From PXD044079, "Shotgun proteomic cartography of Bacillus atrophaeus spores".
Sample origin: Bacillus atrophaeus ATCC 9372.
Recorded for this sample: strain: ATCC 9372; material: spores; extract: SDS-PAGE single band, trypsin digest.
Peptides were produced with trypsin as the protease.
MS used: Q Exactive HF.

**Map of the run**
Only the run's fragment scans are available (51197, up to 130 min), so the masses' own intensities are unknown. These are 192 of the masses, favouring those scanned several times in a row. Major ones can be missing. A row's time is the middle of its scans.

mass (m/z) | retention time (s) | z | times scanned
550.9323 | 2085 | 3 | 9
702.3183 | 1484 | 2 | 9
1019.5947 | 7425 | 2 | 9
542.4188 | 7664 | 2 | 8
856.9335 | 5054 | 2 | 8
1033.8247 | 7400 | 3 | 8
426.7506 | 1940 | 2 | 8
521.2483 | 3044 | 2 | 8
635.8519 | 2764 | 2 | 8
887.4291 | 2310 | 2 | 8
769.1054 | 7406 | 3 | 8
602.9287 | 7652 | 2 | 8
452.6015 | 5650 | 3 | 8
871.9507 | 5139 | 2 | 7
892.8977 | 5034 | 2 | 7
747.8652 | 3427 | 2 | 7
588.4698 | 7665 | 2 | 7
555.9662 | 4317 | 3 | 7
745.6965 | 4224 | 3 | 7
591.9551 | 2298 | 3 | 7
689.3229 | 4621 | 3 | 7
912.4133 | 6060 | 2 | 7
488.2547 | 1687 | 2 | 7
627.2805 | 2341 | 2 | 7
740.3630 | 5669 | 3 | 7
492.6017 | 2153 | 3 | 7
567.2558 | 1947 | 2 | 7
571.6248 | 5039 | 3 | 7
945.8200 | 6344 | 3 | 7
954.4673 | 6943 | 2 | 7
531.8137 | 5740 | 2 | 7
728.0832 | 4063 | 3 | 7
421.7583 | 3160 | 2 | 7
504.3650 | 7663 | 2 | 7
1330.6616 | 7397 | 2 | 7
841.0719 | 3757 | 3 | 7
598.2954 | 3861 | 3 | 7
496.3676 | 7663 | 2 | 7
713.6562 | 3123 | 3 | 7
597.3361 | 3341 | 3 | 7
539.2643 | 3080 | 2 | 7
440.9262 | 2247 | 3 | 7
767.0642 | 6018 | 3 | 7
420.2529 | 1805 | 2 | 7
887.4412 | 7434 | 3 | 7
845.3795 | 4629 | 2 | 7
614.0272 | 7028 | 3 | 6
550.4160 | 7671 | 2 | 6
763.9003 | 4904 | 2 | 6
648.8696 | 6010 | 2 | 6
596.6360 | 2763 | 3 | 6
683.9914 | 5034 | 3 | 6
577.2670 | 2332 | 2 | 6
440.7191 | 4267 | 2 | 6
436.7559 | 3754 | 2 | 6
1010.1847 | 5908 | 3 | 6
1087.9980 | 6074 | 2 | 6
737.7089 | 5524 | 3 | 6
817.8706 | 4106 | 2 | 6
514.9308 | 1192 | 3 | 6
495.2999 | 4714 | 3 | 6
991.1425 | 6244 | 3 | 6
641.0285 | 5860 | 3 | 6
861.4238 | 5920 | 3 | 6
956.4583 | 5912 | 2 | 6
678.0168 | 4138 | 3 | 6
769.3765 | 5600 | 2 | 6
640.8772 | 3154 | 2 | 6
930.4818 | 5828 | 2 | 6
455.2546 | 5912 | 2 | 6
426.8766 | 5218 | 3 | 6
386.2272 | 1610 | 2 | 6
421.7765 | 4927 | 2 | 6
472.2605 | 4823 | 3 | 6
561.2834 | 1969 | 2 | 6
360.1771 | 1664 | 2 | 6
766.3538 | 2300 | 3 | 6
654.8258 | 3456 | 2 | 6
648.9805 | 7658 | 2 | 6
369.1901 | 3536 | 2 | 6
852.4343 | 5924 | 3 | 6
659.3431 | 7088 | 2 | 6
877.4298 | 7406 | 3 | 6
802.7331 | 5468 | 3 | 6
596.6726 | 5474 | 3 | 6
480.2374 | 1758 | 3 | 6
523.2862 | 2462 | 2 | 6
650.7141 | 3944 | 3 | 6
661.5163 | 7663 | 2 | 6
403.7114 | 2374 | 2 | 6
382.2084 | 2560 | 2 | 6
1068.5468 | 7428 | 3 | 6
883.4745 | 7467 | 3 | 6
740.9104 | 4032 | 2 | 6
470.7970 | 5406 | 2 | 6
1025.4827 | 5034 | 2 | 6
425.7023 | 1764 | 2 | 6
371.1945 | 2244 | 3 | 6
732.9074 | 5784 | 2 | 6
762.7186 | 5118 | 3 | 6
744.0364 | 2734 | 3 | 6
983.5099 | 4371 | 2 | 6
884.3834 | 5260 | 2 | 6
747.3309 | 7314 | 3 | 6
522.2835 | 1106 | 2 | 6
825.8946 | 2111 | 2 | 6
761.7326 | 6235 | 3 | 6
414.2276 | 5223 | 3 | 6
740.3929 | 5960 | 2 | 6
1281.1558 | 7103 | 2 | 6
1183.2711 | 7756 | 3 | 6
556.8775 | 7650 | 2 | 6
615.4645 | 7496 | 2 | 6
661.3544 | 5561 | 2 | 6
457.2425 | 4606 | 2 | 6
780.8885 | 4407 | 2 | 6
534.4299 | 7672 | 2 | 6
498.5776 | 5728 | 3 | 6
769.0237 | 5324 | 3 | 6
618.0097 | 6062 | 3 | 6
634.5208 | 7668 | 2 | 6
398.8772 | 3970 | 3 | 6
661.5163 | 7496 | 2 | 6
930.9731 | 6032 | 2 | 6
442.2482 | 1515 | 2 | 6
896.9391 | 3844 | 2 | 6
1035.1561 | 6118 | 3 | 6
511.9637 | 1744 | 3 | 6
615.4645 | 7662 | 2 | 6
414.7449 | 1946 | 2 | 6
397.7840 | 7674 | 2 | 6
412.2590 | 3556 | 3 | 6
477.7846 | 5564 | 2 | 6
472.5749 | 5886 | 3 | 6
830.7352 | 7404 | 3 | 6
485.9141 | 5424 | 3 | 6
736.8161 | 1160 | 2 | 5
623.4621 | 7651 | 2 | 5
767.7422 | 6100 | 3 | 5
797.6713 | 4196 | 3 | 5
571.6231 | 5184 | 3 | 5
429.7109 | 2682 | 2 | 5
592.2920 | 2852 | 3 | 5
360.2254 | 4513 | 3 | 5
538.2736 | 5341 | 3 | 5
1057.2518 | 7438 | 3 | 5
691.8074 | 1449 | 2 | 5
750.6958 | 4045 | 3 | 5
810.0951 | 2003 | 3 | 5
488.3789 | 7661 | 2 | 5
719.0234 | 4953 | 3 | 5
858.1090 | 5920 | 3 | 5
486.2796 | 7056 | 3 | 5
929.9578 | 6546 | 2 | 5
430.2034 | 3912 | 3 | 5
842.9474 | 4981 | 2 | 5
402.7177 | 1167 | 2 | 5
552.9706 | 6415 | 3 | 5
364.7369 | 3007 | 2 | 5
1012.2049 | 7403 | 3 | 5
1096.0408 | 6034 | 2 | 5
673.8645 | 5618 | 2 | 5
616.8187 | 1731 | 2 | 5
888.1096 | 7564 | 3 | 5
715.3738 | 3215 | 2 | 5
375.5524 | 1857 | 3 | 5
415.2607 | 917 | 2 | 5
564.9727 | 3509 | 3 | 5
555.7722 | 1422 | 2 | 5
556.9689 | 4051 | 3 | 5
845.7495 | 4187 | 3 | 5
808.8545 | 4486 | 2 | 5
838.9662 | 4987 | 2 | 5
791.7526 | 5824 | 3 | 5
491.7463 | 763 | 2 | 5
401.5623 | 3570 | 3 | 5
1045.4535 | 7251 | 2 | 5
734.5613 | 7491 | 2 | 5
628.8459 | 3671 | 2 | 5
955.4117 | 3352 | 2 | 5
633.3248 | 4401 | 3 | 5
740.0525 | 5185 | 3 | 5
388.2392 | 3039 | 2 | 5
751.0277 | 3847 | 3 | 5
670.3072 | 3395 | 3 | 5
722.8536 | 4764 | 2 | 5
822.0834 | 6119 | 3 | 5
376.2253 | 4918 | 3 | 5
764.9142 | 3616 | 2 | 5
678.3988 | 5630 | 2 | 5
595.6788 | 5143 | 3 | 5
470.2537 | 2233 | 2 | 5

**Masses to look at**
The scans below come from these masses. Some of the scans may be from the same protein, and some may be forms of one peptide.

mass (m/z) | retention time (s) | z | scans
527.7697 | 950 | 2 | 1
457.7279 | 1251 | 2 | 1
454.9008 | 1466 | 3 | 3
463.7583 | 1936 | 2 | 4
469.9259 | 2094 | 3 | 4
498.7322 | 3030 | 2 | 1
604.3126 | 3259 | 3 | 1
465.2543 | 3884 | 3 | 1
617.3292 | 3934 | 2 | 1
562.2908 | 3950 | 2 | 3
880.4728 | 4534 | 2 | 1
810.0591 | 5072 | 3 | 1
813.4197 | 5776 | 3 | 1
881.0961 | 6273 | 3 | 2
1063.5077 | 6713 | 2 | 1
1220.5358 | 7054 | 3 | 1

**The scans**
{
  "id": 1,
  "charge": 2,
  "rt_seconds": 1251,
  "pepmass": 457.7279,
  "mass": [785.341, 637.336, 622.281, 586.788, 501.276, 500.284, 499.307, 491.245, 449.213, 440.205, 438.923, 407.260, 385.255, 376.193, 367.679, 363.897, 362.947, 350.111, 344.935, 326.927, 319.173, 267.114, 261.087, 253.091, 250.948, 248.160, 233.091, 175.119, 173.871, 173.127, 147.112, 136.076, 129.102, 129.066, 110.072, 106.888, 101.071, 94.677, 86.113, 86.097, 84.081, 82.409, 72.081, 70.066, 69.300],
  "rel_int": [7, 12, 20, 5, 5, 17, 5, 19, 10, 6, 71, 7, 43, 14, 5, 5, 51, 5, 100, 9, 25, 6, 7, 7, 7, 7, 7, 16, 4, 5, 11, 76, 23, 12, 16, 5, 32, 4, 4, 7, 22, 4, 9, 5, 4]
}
Fragment assignments: 175.119 y1 +R, 385.255 y3 +PL, 500.284 y4 +D, 637.336 y5 +H, 319.173 y5++, 376.193 y6++ +N, 367.679 y6-NH3++, 261.087 b2-NH3, 449.213 prec-NH3++, 70.066 imm P, 86.097 imm L/I, 110.072 imm H, 136.076 imm Y
Possible peptides:
1) YNHDPLR	0.99

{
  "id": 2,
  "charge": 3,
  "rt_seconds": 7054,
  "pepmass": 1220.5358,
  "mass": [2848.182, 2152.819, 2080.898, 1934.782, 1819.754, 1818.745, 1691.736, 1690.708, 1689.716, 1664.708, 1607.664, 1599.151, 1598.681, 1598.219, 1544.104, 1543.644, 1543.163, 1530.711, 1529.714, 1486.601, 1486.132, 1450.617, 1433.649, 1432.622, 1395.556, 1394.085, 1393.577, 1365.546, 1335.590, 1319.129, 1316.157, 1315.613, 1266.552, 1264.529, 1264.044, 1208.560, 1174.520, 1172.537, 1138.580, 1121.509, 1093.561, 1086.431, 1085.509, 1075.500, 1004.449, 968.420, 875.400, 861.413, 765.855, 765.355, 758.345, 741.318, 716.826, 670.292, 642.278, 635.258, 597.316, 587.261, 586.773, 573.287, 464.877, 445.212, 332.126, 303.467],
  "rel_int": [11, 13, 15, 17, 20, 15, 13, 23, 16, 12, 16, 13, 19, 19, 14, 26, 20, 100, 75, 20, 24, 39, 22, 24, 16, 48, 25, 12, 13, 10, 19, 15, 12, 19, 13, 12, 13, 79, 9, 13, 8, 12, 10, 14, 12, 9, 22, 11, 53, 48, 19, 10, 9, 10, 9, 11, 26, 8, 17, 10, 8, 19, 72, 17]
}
Fragment assignments: 597.316 y4, 875.400 y6 +YD, 1004.449 y7 +E, 1075.500 y8 +A, 1172.537 y9 +P, 586.773 y9++, 1335.590 y10 +Y, 716.826 y11++ +P, 1529.714 y12 +P, 765.355 y12++, 1689.716 y13 +C[Carbamidomethyl], 2080.898 y16 +FDE, 1264.044 y20++, 1393.577 y23++ +GSD, 332.126 b3 +AME, 445.212 b4 +I, 758.345 b7 +QNA, 670.292 b6-NH3, 741.318 b7-NH3, 765.855 y12++ iso1, 1394.085 y23++ iso1, 1530.711 y12 iso1, 1690.708 y13 iso1
Possible peptides:
1) AMEIQNALGSDIMMAFDEC[Carbamidomethyl]PPYPAEYDYMKR selected as M+3	0.98

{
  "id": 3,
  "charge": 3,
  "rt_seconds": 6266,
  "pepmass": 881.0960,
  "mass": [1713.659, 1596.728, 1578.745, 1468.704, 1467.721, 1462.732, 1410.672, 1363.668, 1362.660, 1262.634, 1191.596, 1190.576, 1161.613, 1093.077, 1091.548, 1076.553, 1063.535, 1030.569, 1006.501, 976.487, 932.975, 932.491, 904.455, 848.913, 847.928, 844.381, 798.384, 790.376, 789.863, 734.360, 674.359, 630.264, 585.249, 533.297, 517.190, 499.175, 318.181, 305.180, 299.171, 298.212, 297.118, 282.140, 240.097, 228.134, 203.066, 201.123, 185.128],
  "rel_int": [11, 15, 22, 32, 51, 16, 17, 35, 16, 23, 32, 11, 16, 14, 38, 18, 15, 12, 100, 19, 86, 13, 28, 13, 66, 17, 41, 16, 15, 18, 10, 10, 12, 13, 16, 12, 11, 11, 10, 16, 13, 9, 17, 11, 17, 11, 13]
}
Fragment assignments: 305.180 y3 +SAK, 1410.672 y12, 1467.721 y13 +G, 734.360 y13++, 798.384 y14++ +Q, 847.928 y15++ +V, 904.455 y16++ +I, 932.975 y17++ +G, 1006.501 y18++ +F, 1091.548 y20++ +GL, 203.066 b2 +SD, 517.190 b5 +EQG, 630.264 b6 +L, 201.123 y2-NH3, 1578.745 y14-NH3, 789.863 y14-NH3++, 499.175 b5-H2O, 228.134 int. VQ, 299.171 int. QGL, 318.181 int. GLF
Possible peptides:
1) SDEQGLFGIVQGGEYEELRTQSAK	0.90

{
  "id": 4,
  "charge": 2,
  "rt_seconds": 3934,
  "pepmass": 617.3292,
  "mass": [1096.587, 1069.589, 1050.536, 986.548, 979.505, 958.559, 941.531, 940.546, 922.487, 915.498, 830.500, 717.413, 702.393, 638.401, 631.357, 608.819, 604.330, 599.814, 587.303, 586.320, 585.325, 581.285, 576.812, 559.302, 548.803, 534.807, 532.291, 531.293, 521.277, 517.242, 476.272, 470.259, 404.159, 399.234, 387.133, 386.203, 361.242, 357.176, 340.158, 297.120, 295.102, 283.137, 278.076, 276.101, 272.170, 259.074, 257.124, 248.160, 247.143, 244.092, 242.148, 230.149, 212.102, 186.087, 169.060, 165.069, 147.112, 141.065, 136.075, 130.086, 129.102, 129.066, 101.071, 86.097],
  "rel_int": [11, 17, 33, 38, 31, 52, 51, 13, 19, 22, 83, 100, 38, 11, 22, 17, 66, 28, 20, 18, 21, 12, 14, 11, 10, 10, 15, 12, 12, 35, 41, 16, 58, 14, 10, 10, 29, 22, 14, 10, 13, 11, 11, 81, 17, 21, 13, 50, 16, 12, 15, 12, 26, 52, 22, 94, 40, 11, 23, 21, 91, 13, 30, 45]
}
Fragment assignments: 147.112 y1 +K, 248.160 y2 +T, 361.242 y3 +I, 476.272 y4 +D, 604.330 y5 +Q, 717.413 y6 +I, 830.500 y7 +L, 958.559 y8 +Q, 276.101 b2 +M[Oxidation]Q, 404.159 b3 +Q, 517.242 b4 +L, 129.102 y1-H2O, 130.086 y1-NH3, 230.149 y2-H2O, 586.320 y5-H2O, 587.303 y5-NH3, 940.546 y8-H2O, 941.531 y8-NH3, 1069.589 y9-NH3, 534.807 y9-H2O++, 212.102 b2-CH4SO, 259.074 b2-NH3, 340.158 b3-CH4SO, 387.133 b3-NH3, 585.325 prec-CH4SO++, 608.819 prec-NH3++, 242.148 int. QL, 244.092 int. QD, 257.124 int. QQ, 357.176 int. IQD, 470.259 int. LIQD, 86.097 imm L/I, 101.071 imm Q
Possible peptides:
1) M[Oxidation]QQLIQDITK	0.99

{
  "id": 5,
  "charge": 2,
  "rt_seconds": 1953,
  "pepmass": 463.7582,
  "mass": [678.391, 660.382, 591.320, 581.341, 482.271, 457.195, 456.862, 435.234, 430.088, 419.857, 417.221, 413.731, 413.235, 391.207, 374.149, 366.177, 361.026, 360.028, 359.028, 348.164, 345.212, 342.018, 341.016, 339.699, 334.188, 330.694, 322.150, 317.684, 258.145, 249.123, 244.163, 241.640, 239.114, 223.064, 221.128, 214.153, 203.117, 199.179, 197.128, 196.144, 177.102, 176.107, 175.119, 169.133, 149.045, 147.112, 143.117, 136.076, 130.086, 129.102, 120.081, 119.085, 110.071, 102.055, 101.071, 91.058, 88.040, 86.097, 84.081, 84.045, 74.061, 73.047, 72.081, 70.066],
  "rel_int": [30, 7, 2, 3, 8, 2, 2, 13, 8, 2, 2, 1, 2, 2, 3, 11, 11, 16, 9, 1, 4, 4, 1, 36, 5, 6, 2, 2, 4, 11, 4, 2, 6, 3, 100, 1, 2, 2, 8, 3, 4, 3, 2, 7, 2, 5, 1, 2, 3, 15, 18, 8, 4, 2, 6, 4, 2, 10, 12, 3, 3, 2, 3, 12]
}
Fragment assignments: 147.112 y1 +K, 244.163 y2 +P, 345.212 y3 +T, 482.271 y4 +H, 241.640 y4++, 581.341 y5 +V, 678.391 y6 +P, 339.699 y6++, 413.235 y7++ +F, 249.123 b2 +TF, 129.102 y1-H2O, 130.086 y1-NH3, 660.382 y6-H2O, 330.694 y6-H2O++, 74.061 a1, 221.128 a2, 169.133 int. PV-CO, 197.128 int. PV, 239.114 int. HT, 334.188 int. PVH, 435.234 int. PVHT, 70.066 imm P, 72.081 imm V, 84.081 imm K-NH3, 110.071 imm H, 120.081 imm F
Possible peptides:
1) TFPVHTPK	0.99

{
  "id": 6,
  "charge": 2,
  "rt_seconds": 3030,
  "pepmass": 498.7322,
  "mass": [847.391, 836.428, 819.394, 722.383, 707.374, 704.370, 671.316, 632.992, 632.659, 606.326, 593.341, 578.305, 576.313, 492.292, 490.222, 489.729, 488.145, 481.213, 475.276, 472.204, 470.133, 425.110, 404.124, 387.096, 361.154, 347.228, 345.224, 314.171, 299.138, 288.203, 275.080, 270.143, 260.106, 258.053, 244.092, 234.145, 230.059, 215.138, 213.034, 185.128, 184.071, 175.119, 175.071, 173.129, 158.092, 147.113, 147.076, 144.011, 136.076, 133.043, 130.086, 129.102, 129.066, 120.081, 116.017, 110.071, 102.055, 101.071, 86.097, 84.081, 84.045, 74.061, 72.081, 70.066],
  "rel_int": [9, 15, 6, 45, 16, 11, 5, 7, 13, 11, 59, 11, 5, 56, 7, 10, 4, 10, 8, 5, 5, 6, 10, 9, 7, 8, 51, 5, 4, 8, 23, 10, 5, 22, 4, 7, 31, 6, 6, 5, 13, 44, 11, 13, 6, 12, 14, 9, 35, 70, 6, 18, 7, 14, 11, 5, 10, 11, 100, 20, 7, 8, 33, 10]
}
Fragment assignments: 175.119 y1 +R, 288.203 y2 +I, 345.224 y3 +G, 492.292 y4 +F, 593.341 y5 +T, 722.383 y6 +E, 836.428 y7 +N, 275.080 b2 +C[Carbamidomethyl]N, 404.124 b3 +E, 158.092 y1-NH3, 576.313 y5-NH3, 704.370 y6-H2O, 819.394 y7-NH3, 258.053 b2-NH3, 387.096 b3-NH3, 488.145 b4-NH3, 133.043 a1, 489.729 prec-H2O++, 490.222 prec-NH3++, 244.092 int. NE, 74.061 imm T, 84.045 imm E-H2O, 86.097 imm L/I, 102.055 imm E, 120.081 imm F
Possible peptides:
1) C[Carbamidomethyl]NETFGIR	0.99

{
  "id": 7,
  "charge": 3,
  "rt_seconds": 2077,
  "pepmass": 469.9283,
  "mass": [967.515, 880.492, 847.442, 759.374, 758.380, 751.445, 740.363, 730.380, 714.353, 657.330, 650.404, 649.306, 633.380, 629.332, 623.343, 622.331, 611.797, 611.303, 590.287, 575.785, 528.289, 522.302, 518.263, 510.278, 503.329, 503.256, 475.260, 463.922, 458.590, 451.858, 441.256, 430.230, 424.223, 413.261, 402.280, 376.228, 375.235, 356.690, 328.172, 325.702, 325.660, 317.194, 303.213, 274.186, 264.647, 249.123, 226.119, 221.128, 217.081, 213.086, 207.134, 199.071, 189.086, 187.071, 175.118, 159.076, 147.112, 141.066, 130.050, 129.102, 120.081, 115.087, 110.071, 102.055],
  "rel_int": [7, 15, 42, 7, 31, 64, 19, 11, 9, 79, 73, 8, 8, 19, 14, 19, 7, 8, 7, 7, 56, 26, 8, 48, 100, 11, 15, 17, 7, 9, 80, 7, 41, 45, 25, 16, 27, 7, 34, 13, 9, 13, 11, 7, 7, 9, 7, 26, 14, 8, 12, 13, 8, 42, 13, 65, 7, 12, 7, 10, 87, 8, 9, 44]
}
Fragment assignments: 147.112 y1 +K, 303.213 y2 +R, 402.280 y3 +V, 503.329 y4 +T, 650.404 y5 +F, 325.702 y5++, 751.445 y6 +T, 376.228 y6++, 880.492 y7 +E, 967.515 y8 +S, 328.172 b4, 441.256 b5 +I, 221.128 b5++, 528.289 b6 +S, 264.647 b6++, 657.330 b7 +E, 758.380 b8 +T, 129.102 y1-H2O, 475.260 y8-H2O++, 510.278 b6-H2O, 740.363 b8-H2O, 622.331 b12-H2O++, 413.261 a5, 629.332 a7, 730.380 a8, 463.922 prec-H2O+++, 189.086 int. SE-CO, 199.071 int. SE-H2O, 217.081 int. SE, 249.123 int. TF, 102.055 imm E, 120.081 imm F
Possible peptides:
1) RGGGISETFTVRK	0.99

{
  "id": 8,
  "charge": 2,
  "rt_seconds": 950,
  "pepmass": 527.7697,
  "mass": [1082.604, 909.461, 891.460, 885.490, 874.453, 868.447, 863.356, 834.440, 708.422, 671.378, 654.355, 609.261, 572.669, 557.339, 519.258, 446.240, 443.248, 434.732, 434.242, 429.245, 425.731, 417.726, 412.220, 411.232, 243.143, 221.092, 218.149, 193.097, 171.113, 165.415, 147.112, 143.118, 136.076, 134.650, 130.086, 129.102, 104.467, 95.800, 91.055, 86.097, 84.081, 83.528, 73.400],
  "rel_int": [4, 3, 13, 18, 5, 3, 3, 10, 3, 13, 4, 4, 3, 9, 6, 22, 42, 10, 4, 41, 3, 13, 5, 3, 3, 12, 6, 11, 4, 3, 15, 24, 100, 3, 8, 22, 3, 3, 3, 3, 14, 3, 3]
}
Fragment assignments: 147.112 y1 +K, 218.149 y2 +A, 429.245 y4 +PN, 557.339 y5 +K, 671.378 y6 +N, 834.440 y7 +Y, 417.726 y7++, 891.460 y8 +G, 446.240 y8++, 221.092 b2 +YG, 129.102 y1-H2O, 130.086 y1-NH3, 411.232 y4-H2O, 412.220 y4-NH3, 654.355 y6-NH3, 874.453 y8-NH3, 609.261 b5-NH3, 193.097 a2, 519.258 prec-NH3++, 243.143 int. NK, 84.081 imm K-NH3, 136.076 imm Y
Possible peptides:
1) YGYNKPNAK	0.99

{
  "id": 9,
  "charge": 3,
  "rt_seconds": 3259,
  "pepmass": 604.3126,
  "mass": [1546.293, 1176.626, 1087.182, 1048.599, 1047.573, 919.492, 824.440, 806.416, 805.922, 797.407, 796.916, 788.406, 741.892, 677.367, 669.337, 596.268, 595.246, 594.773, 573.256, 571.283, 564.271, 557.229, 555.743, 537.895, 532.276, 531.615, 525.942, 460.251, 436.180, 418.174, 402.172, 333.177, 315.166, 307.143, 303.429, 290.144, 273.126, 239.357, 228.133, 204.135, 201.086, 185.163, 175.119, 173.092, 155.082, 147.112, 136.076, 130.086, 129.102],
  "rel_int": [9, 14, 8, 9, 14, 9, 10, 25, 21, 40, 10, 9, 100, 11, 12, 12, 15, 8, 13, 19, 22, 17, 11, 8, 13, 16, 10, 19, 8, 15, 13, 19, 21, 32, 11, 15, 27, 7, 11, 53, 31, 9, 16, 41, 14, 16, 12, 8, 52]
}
Fragment assignments: 147.112 y1 +K, 307.143 y2 +C[Carbamidomethyl], 436.180 y3 +E, 564.271 y4 +K, 677.367 y5 +I, 824.440 y6 +F, 741.892 y11++, 805.922 y12++ +Q, 201.086 b2 +AE, 129.102 y1-H2O, 130.086 y1-NH3, 418.174 y3-H2O, 806.416 y6-H2O, 796.916 y12-H2O++, 797.407 y12-NH3++, 173.092 a2, 136.076 imm Y
Possible peptides:
1) AEQPIRYEFIKEC[Carbamidomethyl]K	0.99

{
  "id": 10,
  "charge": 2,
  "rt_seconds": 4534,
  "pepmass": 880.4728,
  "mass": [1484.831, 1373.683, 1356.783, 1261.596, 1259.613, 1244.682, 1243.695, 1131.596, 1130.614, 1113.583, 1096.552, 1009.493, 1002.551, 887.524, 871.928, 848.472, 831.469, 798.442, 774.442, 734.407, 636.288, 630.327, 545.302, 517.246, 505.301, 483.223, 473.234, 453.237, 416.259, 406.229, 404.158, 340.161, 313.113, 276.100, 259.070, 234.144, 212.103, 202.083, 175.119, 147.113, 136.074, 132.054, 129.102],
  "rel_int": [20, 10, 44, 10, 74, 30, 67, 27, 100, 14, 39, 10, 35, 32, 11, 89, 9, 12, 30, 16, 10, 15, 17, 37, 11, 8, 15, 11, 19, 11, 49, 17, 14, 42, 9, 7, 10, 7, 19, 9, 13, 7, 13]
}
Compared with scan 4, this peptide measures about 526.29 Da heavier. Shared peaks include scan 4's b2, b3 and b4. Moved by the same mass: scan 4's y2 to 774.442 (y6 here), y3 to 887.524 (y7 here), y4 to 1002.551 (y8 here), y5 to 1130.614 (y9 here), y6 to 1243.695 (y10 here).
Fragment assignments: 175.119 y1 +R, 416.259 y3 +QL, 545.302 y4 +E, 774.442 y6 +TK, 887.524 y7 +I, 1002.551 y8 +D, 1130.614 y9 +Q, 1243.695 y10 +I, 1356.783 y11 +L, 1484.831 y12 +Q, 276.100 b2 +M[Oxidation]Q, 404.158 b3 +Q, 517.246 b4 +L, 630.327 b5 +I, 1113.583 y9-NH3, 734.407 y12-NH3++, 798.442 y13-NH3++, 212.103 b2-CH4SO, 259.070 b2-NH3, 340.161 b3-CH4SO, 848.472 prec-CH4SO++
Possible peptides:
1) M[Oxidation]QQLIQDITKEQLR	0.99

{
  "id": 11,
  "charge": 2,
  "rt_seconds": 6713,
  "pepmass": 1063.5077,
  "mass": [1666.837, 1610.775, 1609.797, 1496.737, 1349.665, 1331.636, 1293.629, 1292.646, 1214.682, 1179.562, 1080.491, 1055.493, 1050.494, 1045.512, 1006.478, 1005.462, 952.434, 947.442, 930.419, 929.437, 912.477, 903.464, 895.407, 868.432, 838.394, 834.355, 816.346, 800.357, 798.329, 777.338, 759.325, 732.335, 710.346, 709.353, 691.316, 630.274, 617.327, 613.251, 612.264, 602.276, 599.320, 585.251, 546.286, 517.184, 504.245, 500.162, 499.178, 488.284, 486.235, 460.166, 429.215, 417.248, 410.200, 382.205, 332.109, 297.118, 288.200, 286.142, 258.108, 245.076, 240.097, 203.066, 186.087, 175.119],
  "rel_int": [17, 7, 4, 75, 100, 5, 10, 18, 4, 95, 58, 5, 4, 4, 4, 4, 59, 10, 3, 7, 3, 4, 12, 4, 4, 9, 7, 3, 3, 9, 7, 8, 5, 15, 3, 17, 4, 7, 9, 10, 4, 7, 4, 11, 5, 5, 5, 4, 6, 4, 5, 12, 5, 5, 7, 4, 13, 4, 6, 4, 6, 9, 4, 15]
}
Against scan 3, the neutral mass is about 515.27 Da lighter. The peaks in common include that scan's b2, b5 and b6. Moved by the same mass: that scan's y12 to 895.407 (y7 here), y13 to 952.434 (y8 here).
Fragment assignments: 175.119 y1 +R, 288.200 y2 +L, 417.248 y3 +E, 546.286 y4 +E, 709.353 y5 +Y, 838.394 y6 +E, 895.407 y7 +G, 952.434 y8 +G, 1080.491 y9 +Q, 1179.562 y10 +V, 1292.646 y11 +I, 1349.665 y12 +G, 1496.737 y13 +F, 1609.797 y14 +L, 1666.837 y15 +G, 203.066 b2 +SD, 332.109 b3 +E, 460.166 b4 +Q, 517.184 b5 +G, 630.274 b6 +L, 777.338 b7 +F, 834.355 b8 +G, 947.442 b9 +I, 499.178 b5-H2O, 500.162 b5-NH3, 612.264 b6-H2O, 613.251 b6-NH3, 759.325 b7-H2O, 816.346 b8-H2O, 929.437 b9-H2O, 930.419 b9-NH3, 602.276 a6, 186.087 int. QG, 240.097 int. EQ-H2O, 245.076 int. DE, 258.108 int. EQ
Possible peptides:
1) SDEQGLFGIVQGGEYEELR	0.99

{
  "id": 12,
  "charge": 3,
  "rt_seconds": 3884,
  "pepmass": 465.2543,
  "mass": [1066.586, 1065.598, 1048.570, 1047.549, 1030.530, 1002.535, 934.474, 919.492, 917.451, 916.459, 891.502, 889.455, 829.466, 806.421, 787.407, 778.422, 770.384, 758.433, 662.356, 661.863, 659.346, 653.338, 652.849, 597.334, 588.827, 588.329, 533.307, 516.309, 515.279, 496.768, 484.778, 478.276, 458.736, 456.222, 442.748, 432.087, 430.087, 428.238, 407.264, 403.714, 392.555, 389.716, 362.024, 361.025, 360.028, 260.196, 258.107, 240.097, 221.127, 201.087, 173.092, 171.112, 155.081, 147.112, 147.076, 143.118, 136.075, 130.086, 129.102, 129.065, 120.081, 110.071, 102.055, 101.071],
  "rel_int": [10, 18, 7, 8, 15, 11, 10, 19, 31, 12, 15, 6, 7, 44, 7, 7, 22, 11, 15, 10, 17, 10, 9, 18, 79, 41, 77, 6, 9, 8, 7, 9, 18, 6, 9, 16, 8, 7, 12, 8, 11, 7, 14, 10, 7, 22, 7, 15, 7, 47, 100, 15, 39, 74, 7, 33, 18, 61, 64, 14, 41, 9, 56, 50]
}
Compared with scan 9, this peptide measures about 417.17 Da lighter. Shared peaks include scan 9's b2 and y1. Moved by the same mass, divided by the ion's charge: that scan's y5 to 260.196 (y2 here), y6 to 407.264 (y3 here), y11++ to 533.307 (y8++ here), y12++ to 597.334 (y9++ here).
Fragment assignments: 147.112 y1 +K, 260.196 y2 +I, 407.264 y3 +F, 428.238 y6++ +RYE, 484.778 y7++ +I, 1065.598 y8 +P, 533.307 y8++, 597.334 y9++ +Q, 661.863 y10++ +E, 201.087 b2 +AE, 129.102 y1-H2O, 130.086 y1-NH3, 1048.570 y8-NH3, 588.329 y9-H2O++, 588.827 y9-NH3++, 652.849 y10-H2O++, 653.338 y10-NH3++, 173.092 a2, 240.097 int. EQ-H2O, 258.107 int. EQ, 659.346 int. PIRYE, 806.421 int. PIRYEF, 101.071 imm Q, 102.055 imm E, 120.081 imm F, 136.075 imm Y
Possible peptides:
1) AEQPIRYEFIK	0.99

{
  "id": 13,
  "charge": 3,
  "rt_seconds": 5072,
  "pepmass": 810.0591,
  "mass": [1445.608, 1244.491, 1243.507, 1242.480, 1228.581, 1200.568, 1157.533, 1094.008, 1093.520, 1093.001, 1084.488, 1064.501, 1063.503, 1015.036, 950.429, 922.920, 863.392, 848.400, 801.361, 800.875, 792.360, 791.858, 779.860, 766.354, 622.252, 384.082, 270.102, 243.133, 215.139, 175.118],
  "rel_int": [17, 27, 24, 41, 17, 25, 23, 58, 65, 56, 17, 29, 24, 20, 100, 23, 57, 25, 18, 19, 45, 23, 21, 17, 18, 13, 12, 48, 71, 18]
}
Fragment assignments: 175.118 y1 +R, 766.354 y6, 863.392 y7 +P, 950.429 y8 +S, 1063.503 y9 +I, 1200.568 y10 +H, 791.858 y13++ +HNM, 848.400 y14++ +L, 1064.501 y18++, 1093.001 y19++ +G, 1157.533 y20++ +E, 243.133 b2 +IE, 1084.488 y19-NH3++, 215.139 a2, 792.360 y13++ iso1
Possible peptides:
1) IEGGEVFLHNMHISPYEQGNR selected as M+1	0.99

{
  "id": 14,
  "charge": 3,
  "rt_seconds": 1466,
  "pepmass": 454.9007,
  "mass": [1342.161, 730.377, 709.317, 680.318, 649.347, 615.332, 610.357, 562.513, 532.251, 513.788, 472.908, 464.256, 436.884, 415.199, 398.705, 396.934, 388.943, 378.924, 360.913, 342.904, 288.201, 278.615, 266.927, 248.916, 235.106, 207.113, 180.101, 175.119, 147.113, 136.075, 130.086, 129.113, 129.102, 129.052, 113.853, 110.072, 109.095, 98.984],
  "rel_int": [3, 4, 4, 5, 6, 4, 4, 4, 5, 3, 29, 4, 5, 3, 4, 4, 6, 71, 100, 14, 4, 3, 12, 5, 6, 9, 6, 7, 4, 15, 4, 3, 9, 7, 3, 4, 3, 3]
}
Fragment assignments: nothing assigned
Possible peptides: not identified

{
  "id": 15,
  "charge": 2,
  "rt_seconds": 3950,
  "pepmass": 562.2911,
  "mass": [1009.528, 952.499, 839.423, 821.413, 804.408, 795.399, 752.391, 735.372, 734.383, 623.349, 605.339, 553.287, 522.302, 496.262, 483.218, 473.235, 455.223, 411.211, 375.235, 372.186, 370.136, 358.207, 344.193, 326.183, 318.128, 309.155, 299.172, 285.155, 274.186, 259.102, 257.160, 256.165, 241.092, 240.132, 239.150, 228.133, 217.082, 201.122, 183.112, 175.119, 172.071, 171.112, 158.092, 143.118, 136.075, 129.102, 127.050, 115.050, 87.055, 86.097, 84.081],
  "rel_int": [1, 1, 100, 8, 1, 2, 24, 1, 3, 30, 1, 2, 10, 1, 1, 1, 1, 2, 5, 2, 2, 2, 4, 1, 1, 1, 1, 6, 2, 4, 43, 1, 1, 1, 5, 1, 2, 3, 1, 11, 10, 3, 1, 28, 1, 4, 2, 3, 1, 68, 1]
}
Fragment assignments: 175.119 y1 +R, 274.186 y2 +V, 375.235 y3 +T, 522.302 y4 +F, 623.349 y5 +T, 752.391 y6 +E, 839.423 y7 +S, 952.499 y8 +I, 1009.528 y9 +G, 115.050 b2 +GG, 172.071 b3 +G, 285.155 b4 +I, 372.186 b5 +S, 158.092 y1-NH3, 257.160 y2-NH3, 358.207 y3-NH3, 605.339 y5-H2O, 734.383 y6-H2O, 735.372 y6-NH3, 821.413 y7-H2O, 411.211 y7-H2O++, 496.262 y9-H2O++, 483.218 b6-H2O, 87.055 a2, 344.193 a5, 553.287 prec-H2O++, 143.118 int. GI-CO, 171.112 int. GI, 183.112 int. IS-H2O, 201.122 int. IS, 217.082 int. SE, 228.133 int. GGI, 318.128 int. SET, 86.097 imm L/I
Possible peptides:
1) GGGISETFTVR	0.99

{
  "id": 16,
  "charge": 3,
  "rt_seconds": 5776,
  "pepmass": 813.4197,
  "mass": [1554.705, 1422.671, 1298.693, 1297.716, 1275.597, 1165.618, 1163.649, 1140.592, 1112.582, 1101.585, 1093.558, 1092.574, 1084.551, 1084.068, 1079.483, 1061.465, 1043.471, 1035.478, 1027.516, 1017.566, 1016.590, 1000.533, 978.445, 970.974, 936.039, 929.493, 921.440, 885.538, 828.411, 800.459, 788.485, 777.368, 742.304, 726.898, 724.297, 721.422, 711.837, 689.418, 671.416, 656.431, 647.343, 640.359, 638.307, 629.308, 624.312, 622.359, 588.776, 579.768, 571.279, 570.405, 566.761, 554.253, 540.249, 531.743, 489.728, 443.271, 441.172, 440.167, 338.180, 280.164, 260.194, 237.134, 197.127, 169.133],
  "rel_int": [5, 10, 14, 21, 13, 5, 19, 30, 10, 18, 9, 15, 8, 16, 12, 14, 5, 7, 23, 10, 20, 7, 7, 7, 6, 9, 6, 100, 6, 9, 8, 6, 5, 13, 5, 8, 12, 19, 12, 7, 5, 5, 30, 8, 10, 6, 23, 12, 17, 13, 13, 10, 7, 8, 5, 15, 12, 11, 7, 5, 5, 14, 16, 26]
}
Fragment assignments: 689.418 y7, 788.485 y8 +V, 885.538 y9 +P, 443.271 y9++, 1016.590 y10 +M, 1163.649 y11 +F, 1101.585 y21++, 237.134 b2 +VH, 338.180 b3 +T, 629.308 b6 +PHG, 978.445 b9 +SFD, 489.728 b9++, 1079.483 b10 +T, 540.249 b10++, 588.776 b11++ +P, 1275.597 b12 +V, 638.307 b12++, 1422.671 b13 +F, 711.837 b13++, 777.368 b14++ +M, 671.416 y7-H2O, 1092.574 y21-H2O++, 1061.465 b10-H2O, 579.768 b11-H2O++, 169.133 int. PV-CO, 197.127 int. PV
Possible peptides:
1) VHTPHGSFDTPVFMPVGTLATVK	0.99
Looks chimeric with: IADSIREGNALPVTAEEGINVIR (3+), giving 800.459 y7, 1000.533 y9, 1027.516 b10, 1140.592 b11

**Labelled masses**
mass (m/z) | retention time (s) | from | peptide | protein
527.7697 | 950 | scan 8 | YGYNKPNAK | tgt
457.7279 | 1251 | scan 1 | YNHDPLR | smpB
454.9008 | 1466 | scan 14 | no label | -
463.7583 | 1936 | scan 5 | TFPVHTPK | rplS
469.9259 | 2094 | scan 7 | RGGGISETFTVRK | rplS
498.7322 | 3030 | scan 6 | C[Carbamidomethyl]NETFGIR | tgt
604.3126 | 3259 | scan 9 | AEQPIRYEFIKEC[Carbamidomethyl]K | tgt
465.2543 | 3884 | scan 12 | AEQPIRYEFIK | tgt
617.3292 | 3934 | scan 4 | M[Oxidation]QQLIQDITK | rplS
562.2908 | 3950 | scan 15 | GGGISETFTVR | rplS
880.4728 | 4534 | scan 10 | M[Oxidation]QQLIQDITKEQLR | rplS
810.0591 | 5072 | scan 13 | IEGGEVFLHNMHISPYEQGNR selected as M+1 | smpB
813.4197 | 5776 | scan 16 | VHTPHGSFDTPVFMPVGTLATVK | tgt
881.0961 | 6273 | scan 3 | SDEQGLFGIVQGGEYEELRTQSAK | tgt
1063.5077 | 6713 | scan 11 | SDEQGLFGIVQGGEYEELR | tgt
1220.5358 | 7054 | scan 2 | AMEIQNALGSDIMMAFDEC[Carbamidomethyl]PPYPAEYDYMKR selected as M+3 | tgt

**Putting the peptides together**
- Scans 1 and 13: 2 peptides of SsrA-binding protein (smpB, A0ABM5M134). These scans cover residues 53-80 of its 156 residues.
- Scans 2, 3, 6, 8, 9, 11, 12 and 16: 8 peptides of Queuine tRNA-ribosyltransferase (tgt, A0ABM5LZK4). These scans cover residues 2-15, 24-46, 134-164, 183-206, 327-334 and 371-379 of its 381 residues.
- Scans 4, 5, 7, 10 and 15: 5 peptides of Large ribosomal subunit protein bL19 (rplS, A0ABM5LW99). These scans cover residues 1-14, 51-63 and 73-80 of its 115 residues.